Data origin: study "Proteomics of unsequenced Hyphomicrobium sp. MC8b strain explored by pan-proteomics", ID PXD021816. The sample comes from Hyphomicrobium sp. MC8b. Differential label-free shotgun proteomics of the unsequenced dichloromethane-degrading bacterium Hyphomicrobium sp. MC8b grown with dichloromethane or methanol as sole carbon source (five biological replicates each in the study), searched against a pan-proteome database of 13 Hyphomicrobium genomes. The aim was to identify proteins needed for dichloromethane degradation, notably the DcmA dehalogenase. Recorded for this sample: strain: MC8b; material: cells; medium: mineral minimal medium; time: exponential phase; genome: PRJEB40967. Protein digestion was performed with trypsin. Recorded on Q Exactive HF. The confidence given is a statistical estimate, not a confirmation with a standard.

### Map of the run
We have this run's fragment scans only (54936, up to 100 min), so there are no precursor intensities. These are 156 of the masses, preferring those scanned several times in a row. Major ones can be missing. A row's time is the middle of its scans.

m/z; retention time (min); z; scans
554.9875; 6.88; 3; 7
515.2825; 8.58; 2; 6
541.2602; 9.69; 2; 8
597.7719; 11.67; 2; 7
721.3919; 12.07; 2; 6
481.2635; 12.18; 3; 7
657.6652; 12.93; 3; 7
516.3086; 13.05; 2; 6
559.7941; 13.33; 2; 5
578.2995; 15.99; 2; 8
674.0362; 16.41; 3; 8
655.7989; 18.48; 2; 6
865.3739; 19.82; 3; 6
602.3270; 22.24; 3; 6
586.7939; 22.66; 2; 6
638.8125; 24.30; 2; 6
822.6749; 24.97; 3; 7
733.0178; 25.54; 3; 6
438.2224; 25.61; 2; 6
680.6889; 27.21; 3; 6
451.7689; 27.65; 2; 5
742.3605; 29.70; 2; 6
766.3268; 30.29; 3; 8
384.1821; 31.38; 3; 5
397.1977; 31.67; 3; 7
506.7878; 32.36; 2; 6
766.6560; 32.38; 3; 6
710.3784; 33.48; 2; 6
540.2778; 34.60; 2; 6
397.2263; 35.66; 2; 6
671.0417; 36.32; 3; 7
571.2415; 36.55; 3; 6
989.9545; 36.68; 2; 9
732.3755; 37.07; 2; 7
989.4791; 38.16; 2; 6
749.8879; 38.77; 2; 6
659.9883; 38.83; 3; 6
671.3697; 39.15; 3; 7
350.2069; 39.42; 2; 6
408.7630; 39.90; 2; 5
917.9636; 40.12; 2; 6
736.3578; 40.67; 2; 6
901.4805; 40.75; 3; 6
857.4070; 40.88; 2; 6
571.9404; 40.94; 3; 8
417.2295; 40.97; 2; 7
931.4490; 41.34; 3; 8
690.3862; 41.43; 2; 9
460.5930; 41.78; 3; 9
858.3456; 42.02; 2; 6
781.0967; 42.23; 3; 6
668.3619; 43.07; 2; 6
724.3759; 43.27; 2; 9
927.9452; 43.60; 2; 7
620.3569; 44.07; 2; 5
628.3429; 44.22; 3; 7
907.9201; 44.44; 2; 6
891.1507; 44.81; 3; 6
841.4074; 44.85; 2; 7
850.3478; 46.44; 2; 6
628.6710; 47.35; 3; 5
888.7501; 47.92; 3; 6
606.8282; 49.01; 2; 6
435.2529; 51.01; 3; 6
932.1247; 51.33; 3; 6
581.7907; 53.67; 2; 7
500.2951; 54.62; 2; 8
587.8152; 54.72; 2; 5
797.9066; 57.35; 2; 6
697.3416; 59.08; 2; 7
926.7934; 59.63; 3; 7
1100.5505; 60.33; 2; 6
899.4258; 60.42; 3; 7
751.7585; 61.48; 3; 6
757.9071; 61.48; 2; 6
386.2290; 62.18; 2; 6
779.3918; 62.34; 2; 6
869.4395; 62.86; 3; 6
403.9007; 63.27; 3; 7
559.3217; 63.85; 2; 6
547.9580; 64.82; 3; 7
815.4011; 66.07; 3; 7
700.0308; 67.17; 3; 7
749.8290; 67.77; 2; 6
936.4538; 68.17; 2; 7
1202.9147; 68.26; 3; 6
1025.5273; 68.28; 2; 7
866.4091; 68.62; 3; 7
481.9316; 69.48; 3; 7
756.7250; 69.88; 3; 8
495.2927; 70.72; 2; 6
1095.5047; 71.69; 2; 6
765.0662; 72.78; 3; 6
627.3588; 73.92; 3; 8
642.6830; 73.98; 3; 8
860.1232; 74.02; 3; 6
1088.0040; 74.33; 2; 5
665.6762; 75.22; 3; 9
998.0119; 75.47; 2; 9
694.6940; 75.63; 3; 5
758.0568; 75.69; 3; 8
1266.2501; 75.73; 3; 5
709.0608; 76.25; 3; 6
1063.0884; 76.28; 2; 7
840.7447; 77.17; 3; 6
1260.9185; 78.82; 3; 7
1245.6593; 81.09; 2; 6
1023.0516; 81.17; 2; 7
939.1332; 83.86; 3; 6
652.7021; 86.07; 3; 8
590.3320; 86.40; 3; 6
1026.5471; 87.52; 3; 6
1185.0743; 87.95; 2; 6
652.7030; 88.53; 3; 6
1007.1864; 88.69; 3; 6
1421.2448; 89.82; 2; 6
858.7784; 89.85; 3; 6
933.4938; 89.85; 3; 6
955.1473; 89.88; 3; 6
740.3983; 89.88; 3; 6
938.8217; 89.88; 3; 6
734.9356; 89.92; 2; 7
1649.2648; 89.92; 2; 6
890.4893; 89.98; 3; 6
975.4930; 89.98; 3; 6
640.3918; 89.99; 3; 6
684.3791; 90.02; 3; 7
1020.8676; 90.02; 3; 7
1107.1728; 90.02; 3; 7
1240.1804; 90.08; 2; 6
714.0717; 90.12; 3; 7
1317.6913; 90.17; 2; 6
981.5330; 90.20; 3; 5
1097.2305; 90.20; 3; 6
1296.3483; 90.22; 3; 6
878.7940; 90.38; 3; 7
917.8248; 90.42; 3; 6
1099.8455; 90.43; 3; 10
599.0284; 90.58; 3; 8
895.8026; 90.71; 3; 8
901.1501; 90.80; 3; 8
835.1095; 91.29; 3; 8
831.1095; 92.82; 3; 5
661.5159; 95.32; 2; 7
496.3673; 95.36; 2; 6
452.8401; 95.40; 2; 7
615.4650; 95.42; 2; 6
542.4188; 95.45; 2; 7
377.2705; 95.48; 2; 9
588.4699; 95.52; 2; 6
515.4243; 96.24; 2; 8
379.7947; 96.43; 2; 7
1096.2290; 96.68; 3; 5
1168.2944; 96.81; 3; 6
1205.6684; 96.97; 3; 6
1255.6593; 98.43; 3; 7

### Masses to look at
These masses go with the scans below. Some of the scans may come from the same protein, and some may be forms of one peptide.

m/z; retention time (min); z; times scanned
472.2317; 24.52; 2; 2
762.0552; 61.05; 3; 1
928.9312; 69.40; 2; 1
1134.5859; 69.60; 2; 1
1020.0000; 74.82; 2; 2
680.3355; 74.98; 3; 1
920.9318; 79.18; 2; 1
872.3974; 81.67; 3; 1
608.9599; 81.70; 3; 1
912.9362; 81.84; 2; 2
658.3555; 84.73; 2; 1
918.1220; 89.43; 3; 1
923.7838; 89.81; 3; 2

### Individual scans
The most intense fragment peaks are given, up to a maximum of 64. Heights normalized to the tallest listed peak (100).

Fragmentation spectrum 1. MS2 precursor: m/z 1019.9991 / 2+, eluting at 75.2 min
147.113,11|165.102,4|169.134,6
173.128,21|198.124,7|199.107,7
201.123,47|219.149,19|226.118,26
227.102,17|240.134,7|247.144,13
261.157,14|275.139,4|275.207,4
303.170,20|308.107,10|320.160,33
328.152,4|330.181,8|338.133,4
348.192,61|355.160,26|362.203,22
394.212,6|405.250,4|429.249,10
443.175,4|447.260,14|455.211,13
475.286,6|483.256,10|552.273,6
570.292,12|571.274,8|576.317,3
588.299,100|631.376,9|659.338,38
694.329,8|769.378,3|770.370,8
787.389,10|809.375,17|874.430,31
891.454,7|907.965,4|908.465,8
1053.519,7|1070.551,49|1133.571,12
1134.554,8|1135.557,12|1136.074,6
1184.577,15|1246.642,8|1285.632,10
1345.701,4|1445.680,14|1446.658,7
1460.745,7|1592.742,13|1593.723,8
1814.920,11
Candidate peptides:
1. SLFVFC[Carbamidomethyl]TNPVSQAPETNK (99%)
Marked peaks: 147.11 = y1, 173.13 = a2, 199.11 = internal-PE-CO, 201.12 = b2, 219.15 = internal-FV-CO, 227.10 = internal-PE, 247.14 = internal-FV, 261.16 = y2, 308.11 = internal-FC[Carbamidomethyl], 328.15 = internal-PET, 330.18 = b3-H2O, 348.19 = b3, 362.20 = y3, 394.21 = internal-FVF, 429.25 = b4-H2O, 447.26 = b4, 483.26 = internal-PVSQA, 570.29 = y5-H2O, 571.27 = y5-NH3, 576.32 = b5-H2O, 588.30 = y5, 659.34 = y6, 769.38 = y7-H2O, 770.37 = y7-NH3, 787.39 = y7, 874.43 = y8, 1053.52 = y10-NH3, 1070.55 = y10, 1184.58 = y11, 1285.63 = y12, 1445.68 = y13, 1592.74 = y14

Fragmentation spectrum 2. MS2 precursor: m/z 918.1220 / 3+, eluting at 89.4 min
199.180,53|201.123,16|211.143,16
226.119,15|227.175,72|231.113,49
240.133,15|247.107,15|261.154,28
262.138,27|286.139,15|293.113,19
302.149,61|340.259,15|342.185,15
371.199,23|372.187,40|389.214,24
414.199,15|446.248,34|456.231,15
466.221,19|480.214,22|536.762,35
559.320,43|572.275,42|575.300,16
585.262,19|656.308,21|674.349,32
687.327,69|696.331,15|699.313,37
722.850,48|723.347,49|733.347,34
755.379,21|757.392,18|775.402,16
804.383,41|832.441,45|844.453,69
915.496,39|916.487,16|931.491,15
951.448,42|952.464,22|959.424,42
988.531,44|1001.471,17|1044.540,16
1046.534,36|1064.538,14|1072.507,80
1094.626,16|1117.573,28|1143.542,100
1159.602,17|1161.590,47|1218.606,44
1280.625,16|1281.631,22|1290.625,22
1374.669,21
Candidate peptides:
1. FPDPGANPYLAFTAMLMAGLDGIQNK (90%)
2. PFDPGANPYLAFTAMLMAGLDGIQNK (5%)
The peaks leave doubt about the order of one residue pair.
Source protein: Glutamine synthetase (SAMN04488557_1075, A0A1I7N2D0, Hyphomicrobium facile)
Marked peaks (best match): 226.12 = internal-PGA, 261.15 = y2, 286.14 = internal-GLD, 372.19 = y3-NH3, 389.21 = y3, 414.20 = internal-DGIQ, 559.32 = y5, 585.26 = b6, 674.35 = y6, 699.31 = b7, 723.35 = y14-NH3++, 844.45 = y8, 915.50 = y9, 959.42 = b9, 1046.53 = y10, 1072.51 = b10, 1143.54 = b11, 1159.60 = y11, 1290.63 = b12

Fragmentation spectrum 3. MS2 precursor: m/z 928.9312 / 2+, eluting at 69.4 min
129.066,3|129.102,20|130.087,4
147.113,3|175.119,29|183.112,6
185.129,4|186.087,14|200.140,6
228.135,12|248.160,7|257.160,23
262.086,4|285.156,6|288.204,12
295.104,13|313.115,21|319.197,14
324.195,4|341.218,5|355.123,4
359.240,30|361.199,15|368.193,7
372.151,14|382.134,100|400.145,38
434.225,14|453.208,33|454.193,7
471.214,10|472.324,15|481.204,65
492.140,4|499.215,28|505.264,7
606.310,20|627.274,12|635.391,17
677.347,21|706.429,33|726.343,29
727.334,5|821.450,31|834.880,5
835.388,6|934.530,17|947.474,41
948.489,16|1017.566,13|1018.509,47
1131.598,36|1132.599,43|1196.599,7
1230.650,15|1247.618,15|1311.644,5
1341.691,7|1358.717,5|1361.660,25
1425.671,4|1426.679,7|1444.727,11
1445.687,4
Candidate peptides:
1. AGGVM[Oxidation]NDDM[Oxidation]IDAYIALR (99%)
Source protein: Glutamine synthetase (SAMN04488557_1075, A0A1I7N2D0, Hyphomicrobium facile)
Marked peaks: 129.07 = b2, 175.12 = y1, 186.09 = b3, 257.16 = a4, 285.16 = b4, 288.20 = y2, 359.24 = y3, 368.19 = b5-CH4SO, 472.32 = y4, 492.14 = internal-M[Oxidation]NDD, 635.39 = y5, 706.43 = y6, 821.45 = y7, 934.53 = y8, 1132.60 = y10-CH4SO, 1196.60 = y10, 1425.67 = y12, 1426.68 = y12 isotope

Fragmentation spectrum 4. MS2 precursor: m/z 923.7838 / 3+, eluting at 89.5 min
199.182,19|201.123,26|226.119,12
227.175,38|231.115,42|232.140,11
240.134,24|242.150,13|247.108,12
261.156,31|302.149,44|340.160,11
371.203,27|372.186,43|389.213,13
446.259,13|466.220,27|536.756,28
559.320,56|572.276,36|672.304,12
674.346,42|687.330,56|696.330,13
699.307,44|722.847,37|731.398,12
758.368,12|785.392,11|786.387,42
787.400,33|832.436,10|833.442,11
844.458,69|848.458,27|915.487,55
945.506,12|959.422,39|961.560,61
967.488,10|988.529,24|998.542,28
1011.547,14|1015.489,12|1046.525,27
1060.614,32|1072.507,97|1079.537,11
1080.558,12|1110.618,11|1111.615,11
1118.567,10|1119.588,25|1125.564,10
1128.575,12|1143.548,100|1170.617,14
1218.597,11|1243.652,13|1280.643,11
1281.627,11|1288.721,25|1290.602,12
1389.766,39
Candidate peptides:
1. FPDPGANPYLAFTAM[Oxidation]LMAGLDGIQNK via the M+1 peak (85%)
Source protein: Glutamine synthetase (SAMN04488557_1075, A0A1I7N2D0, Hyphomicrobium facile)
Marked peaks: 226.12 = internal-PGA, 242.15 = internal-AGL, 261.16 = y2, 340.16 = internal-PGAN, 371.20 = y3-H2O, 372.19 = y3-NH3, 389.21 = y3, 559.32 = y5, 674.35 = y6, 699.31 = b7, 844.46 = y8, 915.49 = y9, 959.42 = b9, 1046.53 = y10, 1072.51 = b10, 1143.55 = b11, 1290.60 = b12

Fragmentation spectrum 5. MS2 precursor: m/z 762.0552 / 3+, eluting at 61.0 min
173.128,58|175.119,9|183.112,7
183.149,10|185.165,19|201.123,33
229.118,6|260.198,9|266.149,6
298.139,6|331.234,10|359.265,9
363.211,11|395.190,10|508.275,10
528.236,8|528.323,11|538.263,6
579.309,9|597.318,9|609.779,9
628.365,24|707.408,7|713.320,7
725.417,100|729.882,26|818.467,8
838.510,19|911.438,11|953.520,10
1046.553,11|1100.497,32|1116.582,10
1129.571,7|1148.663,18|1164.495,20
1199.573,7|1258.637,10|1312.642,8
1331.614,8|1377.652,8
Candidate peptides:
1. IDPGPAM[Oxidation]DKNLYDLPPAELAK (90%)
Source protein: Glutamine synthetase (SAMN04488557_1075, A0A1I7N2D0, Hyphomicrobium facile)
Marked peaks: 201.12 = a2, 229.12 = b2, 266.15 = internal-PPA, 298.14 = internal-PAE, 331.23 = y3, 363.21 = y7++, 395.19 = internal-PPAE, 508.28 = internal-PPAEL, 528.24 = b10++, 579.31 = internal-PPAELA, 628.37 = y6, 707.41 = y7-H2O, 725.42 = y7, 838.51 = y8, 953.52 = y9, 1116.58 = y10, 1331.61 = b12

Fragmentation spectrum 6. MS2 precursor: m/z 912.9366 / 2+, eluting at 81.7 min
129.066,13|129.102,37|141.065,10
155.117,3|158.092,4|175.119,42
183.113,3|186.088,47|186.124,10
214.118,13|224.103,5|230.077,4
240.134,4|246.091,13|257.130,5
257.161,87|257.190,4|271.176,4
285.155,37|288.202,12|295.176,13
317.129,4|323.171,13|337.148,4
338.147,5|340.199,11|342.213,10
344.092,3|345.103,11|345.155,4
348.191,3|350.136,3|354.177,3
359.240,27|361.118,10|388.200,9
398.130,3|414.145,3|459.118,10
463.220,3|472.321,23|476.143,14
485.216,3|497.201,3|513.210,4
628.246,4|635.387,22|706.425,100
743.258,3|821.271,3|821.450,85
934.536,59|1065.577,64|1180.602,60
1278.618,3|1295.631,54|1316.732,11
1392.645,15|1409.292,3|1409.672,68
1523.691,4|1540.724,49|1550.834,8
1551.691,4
Relative to scan 3, the neutral mass is about 31.99 Da lighter. The peaks in common include that scan's y1, y2, y3, y4, y5, y6, y7 and y8.
Candidate peptides:
1. AGGVMNDDMIDAYIALR (99%)
Source protein: Glutamine synthetase (SAMN04488557_1075, A0A1I7N2D0, Hyphomicrobium facile)
Marked peaks: 129.07 = b2, 158.09 = a3, 175.12 = y1, 186.09 = b3, 214.12 = internal-GGV, 230.08 = internal-ND, 246.09 = internal-MN, 257.16 = a4, 271.18 = y2-NH3, 285.16 = b4, 288.20 = y2, 342.21 = y3-NH3, 345.10 = internal-NDD, 348.19 = internal-AYI, 350.14 = internal-DAY, 359.24 = y3, 361.12 = internal-MND, 463.22 = internal-IDAY, 472.32 = y4, 476.14 = internal-MNDD, 513.21 = b6-NH3, 635.39 = y5, 706.43 = y6, 821.45 = y7, 934.54 = y8, 1065.58 = y9, 1180.60 = y10, 1295.63 = y11, 1392.65 = y12-NH3, 1409.67 = y12, 1523.69 = y13-NH3, 1540.72 = y13

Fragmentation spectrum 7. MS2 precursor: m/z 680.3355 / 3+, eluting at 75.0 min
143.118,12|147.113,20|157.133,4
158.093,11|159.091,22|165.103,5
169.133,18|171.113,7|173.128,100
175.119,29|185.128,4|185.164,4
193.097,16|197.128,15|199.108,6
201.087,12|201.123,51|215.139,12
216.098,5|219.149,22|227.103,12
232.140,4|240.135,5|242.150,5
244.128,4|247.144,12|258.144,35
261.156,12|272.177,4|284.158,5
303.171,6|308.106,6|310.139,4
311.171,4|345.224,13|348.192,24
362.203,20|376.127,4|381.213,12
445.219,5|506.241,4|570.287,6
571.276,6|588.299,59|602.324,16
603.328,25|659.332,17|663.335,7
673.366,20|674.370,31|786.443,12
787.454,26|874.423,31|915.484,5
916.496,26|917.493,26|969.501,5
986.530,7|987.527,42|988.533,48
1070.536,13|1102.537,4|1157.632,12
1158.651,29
The same neutral mass as scan 1, at another charge and at about the same time. Recurring here: scan 1's b3, y1, y2, y3, y5, y6, y8 and y10.
Candidate peptides:
1. SLFVFC[Carbamidomethyl]TNPVSQAPETNK (99%)
Marked peaks: 147.11 = y1, 173.13 = a2, 201.12 = b2, 244.13 = y2-NH3, 261.16 = y2, 284.16 = internal-PVS, 311.17 = internal-NPV, 348.19 = b3, 362.20 = y3, 376.13 = internal-C[Carbamidomethyl]TN, 570.29 = y5-H2O, 571.28 = y5-NH3, 588.30 = y5, 659.33 = y6, 874.42 = y8, 1070.54 = y10

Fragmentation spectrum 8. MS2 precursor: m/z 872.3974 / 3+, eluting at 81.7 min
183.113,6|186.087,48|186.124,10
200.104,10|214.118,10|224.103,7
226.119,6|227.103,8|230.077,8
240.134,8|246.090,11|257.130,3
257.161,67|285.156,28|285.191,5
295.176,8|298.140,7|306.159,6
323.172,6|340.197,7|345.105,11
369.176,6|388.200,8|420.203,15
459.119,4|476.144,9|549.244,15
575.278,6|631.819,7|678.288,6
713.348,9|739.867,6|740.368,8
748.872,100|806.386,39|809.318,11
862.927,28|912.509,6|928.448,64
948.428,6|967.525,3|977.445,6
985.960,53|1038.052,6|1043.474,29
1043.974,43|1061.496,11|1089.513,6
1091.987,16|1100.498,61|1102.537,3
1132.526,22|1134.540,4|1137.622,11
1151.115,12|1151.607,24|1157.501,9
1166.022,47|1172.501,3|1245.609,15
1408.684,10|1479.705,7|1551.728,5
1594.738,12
Candidate peptides:
1. AGGVMNDDMIDAYIALRMEENMR (99%)
Source protein: Glutamine synthetase (SAMN04488557_1075, A0A1I7N2D0, Hyphomicrobium facile)
Marked peaks: 186.09 = b3, 214.12 = internal-GGV, 230.08 = internal-ND, 246.09 = internal-MN, 257.16 = a4, 285.16 = b4, 306.16 = y2, 345.11 = internal-NDD, 420.20 = y3, 476.14 = internal-MNDD, 549.24 = y4, 575.28 = y9++, 631.82 = y10++, 678.29 = y5, 713.35 = y11++, 739.87 = y12-H2O++, 740.37 = y12-H2O++ isotope, 748.87 = y12++, 806.39 = y13++, 862.93 = y14++, 928.45 = y15++, 977.45 = y16-NH3++, 985.96 = y16++, 1043.47 = y17++, 1043.97 = y17++ isotope, 1061.50 = y8-NH3, 1091.99 = y18-NH3++, 1100.50 = y18++, 1132.53 = y9-NH3, 1157.50 = y19-NH3++, 1166.02 = y19++, 1245.61 = y10-NH3, 1479.71 = y12-NH3, 1594.74 = y13-NH3

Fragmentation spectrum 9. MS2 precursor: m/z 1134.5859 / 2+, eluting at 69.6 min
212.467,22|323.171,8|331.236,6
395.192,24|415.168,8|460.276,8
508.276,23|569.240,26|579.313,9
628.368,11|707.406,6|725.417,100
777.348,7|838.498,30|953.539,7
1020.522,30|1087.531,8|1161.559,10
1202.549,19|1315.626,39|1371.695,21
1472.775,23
Compared with scan 5, this peptide measures about 15.99 Da lighter. The peaks in common include scan 5's y3, y6, y7, y8 and y9. Shifted by that mass: scan 5's b12 to 1315.63.
Candidate peptides:
1. IDPGPAMDKNLYDLPPAELAK (90%)
Source protein: Glutamine synthetase (SAMN04488557_1075, A0A1I7N2D0, Hyphomicrobium facile)
Marked peaks: 323.17 = internal-PGPA, 331.24 = y3, 395.19 = internal-PPAE, 460.28 = y4, 508.28 = internal-PPAEL, 569.24 = internal-PGPAMD, 579.31 = internal-PPAELA, 628.37 = y6, 707.41 = y7-H2O, 725.42 = y7, 838.50 = y8, 953.54 = y9, 1020.52 = y19++, 1315.63 = b12

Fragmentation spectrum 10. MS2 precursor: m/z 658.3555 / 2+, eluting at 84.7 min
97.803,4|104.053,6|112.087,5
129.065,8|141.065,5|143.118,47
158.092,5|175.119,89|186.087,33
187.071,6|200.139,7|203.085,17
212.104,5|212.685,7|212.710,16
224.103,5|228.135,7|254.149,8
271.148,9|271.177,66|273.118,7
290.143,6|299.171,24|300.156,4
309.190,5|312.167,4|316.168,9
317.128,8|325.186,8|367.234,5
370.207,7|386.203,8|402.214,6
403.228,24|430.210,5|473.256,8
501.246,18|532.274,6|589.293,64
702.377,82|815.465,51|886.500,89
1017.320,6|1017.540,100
Candidate peptides:
1. AGGIMAILGELDR (99%)
Marked peaks: 104.05 = Imm-M, 112.09 = Imm-R-NH3, 129.07 = b2, 158.09 = a3, 175.12 = y1, 186.09 = b3, 187.07 = internal-GE, 203.09 = internal-MA, 228.14 = internal-GGI, 271.18 = a4, 273.12 = y2-NH3, 290.14 = y2, 299.17 = b4, 300.16 = internal-LGE, 316.17 = internal-IMA, 386.20 = y3-NH3, 402.21 = a5, 403.23 = y3, 430.21 = b5, 473.26 = a6, 501.25 = b6, 532.27 = y4, 589.29 = y5, 702.38 = y6, 815.47 = y7, 886.50 = y8, 1017.54 = y9

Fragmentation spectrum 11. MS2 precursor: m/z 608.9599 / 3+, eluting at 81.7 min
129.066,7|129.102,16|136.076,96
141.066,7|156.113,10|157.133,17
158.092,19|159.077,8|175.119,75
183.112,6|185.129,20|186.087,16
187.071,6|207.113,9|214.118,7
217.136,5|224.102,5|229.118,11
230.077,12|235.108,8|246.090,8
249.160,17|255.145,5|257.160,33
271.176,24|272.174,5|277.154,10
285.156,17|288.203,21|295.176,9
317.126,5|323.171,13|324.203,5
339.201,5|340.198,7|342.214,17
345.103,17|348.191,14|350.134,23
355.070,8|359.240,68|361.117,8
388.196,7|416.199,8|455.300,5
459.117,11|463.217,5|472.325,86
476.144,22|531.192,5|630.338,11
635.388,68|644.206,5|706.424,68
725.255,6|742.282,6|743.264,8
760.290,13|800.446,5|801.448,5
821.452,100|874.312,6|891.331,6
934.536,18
Same neutral mass as scan 6, in a different charge state and at about the same time. Shared peaks include scan 6's y1, y2, y3, y4, y5, y6, y7 and y8.
Candidate peptides:
1. AGGVMNDDMIDAYIALR (99%)
Source protein: Glutamine synthetase (SAMN04488557_1075, A0A1I7N2D0, Hyphomicrobium facile)
Marked peaks: 129.07 = b2, 136.08 = Imm-Y, 157.13 = internal-IA-CO, 158.09 = a3, 159.08 = internal-DA-CO, 175.12 = y1, 185.13 = internal-IA, 186.09 = b3, 187.07 = internal-DA, 207.11 = internal-AY-CO, 214.12 = internal-GGV, 229.12 = internal-ID, 230.08 = internal-ND, 235.11 = internal-AY, 246.09 = internal-MN, 249.16 = internal-YI-CO, 257.16 = a4, 271.18 = y2-NH3, 277.15 = internal-YI, 285.16 = b4, 288.20 = y2, 342.21 = y3-NH3, 345.10 = internal-NDD, 348.19 = internal-AYI, 350.13 = internal-DAY, 359.24 = y3, 361.12 = internal-MND, 416.20 = b5, 455.30 = y4-NH3, 463.22 = internal-IDAY, 472.33 = y4, 476.14 = internal-MNDD, 635.39 = y5, 706.42 = y6, 742.28 = b8-H2O, 743.26 = b8-NH3, 760.29 = b8, 821.45 = y7, 874.31 = b9-NH3, 891.33 = b9, 934.54 = y8

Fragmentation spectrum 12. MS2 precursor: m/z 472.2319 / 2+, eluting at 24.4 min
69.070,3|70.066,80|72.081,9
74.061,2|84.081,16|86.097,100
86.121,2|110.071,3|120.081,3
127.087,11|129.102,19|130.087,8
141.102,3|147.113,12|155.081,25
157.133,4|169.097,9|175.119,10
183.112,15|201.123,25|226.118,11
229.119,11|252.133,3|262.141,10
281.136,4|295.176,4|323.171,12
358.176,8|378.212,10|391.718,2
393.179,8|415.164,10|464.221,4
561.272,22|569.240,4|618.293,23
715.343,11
Candidate peptides:
1. IDPGPAMDK (99%)
Source protein: Glutamine synthetase (SAMN04488557_1075, A0A1I7N2D0, Hyphomicrobium facile)
Marked peaks: 70.07 = Imm-P, 84.08 = Imm-K-NH3, 86.10 = Imm-L/I, 127.09 = internal-PG-CO, 129.10 = y1-H2O, 130.09 = y1-NH3, 141.10 = internal-PA-CO, 147.11 = y1, 155.08 = internal-PG, 169.10 = internal-PA, 201.12 = a2, 226.12 = internal-GPA, 229.12 = b2, 252.13 = internal-PGP, 262.14 = y2, 281.14 = y5++, 323.17 = internal-PGPA, 358.18 = y7++, 393.18 = y3, 415.16 = internal-PAMD, 464.22 = y4, 561.27 = y5, 569.24 = internal-PGPAMD, 618.29 = y6, 715.34 = y7

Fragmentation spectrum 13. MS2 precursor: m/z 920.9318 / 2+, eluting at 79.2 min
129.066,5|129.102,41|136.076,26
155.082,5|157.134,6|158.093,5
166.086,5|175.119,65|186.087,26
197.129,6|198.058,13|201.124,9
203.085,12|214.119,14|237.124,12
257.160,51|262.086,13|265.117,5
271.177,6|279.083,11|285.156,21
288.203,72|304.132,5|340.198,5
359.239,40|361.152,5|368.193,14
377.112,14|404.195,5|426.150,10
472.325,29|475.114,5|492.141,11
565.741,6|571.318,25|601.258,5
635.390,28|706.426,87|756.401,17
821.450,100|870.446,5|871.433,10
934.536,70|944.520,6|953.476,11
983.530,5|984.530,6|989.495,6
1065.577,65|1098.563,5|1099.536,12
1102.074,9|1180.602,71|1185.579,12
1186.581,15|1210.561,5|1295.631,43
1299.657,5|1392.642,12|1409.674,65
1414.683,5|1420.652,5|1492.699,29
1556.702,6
Against scan 3, this peptide measures about 16.00 Da lighter. Recurring here: that scan's y1, y2, y3, y4, y5, y6, y7 and y8. Shifted by that mass: that scan's y10 to 1180.60, y12 to 1409.67.
Candidate peptides:
1. AGGVM[Oxidation]NDDMIDAYIALR (99%)
Source protein: Glutamine synthetase (SAMN04488557_1075, A0A1I7N2D0, Hyphomicrobium facile)
Marked peaks: 129.07 = b2, 136.08 = Imm-Y, 158.09 = a3, 175.12 = y1, 186.09 = b3, 214.12 = internal-GGV, 257.16 = a4, 262.09 = internal-M[Oxidation]N, 271.18 = y2-NH3, 285.16 = b4, 288.20 = y2, 304.13 = internal-GVM[Oxidation], 359.24 = y3, 361.15 = internal-VM[Oxidation]N, 368.19 = b5-CH4SO, 377.11 = internal-M[Oxidation]ND, 472.33 = y4, 492.14 = internal-M[Oxidation]NDD, 635.39 = y5, 706.43 = y6, 821.45 = y7, 934.54 = y8, 1065.58 = y9, 1180.60 = y10, 1295.63 = y11, 1392.64 = y12-NH3, 1409.67 = y12, 1556.70 = y13

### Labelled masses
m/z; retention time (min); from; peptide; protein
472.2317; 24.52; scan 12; IDPGPAMDK; Glutamine synthetase (A0A1I7N2D0)
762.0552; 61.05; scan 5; IDPGPAM[Oxidation]DKNLYDLPPAELAK; Glutamine synthetase (A0A1I7N2D0)
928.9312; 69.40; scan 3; AGGVM[Oxidation]NDDM[Oxidation]IDAYIALR; Glutamine synthetase (A0A1I7N2D0)
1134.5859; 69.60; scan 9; IDPGPAMDKNLYDLPPAELAK; Glutamine synthetase (A0A1I7N2D0)
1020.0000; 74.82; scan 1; SLFVFC[Carbamidomethyl]TNPVSQAPETNK; -
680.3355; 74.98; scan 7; SLFVFC[Carbamidomethyl]TNPVSQAPETNK; -
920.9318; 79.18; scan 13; AGGVM[Oxidation]NDDMIDAYIALR; Glutamine synthetase (A0A1I7N2D0)
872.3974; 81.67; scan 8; AGGVMNDDMIDAYIALRMEENMR; Glutamine synthetase (A0A1I7N2D0)
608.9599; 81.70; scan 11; AGGVMNDDMIDAYIALR; Glutamine synthetase (A0A1I7N2D0)
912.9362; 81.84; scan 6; AGGVMNDDMIDAYIALR; Glutamine synthetase (A0A1I7N2D0)
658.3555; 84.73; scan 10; AGGIMAILGELDR; -
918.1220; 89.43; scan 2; FPDPGANPYLAFTAMLMAGLDGIQNK; Glutamine synthetase (A0A1I7N2D0)
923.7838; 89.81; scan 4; FPDPGANPYLAFTAM[Oxidation]LMAGLDGIQNK via the M+1 peak; Glutamine synthetase (A0A1I7N2D0)

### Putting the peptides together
- Scans 2, 3, 4, 5, 6, 8, 9, 11, 12 and 13: 5 peptides of Glutamine synthetase (SAMN04488557_1075, A0A1I7N2D0, Hyphomicrobium facile). These scans cover residues 361-407 and 431-453 of its 469 residues.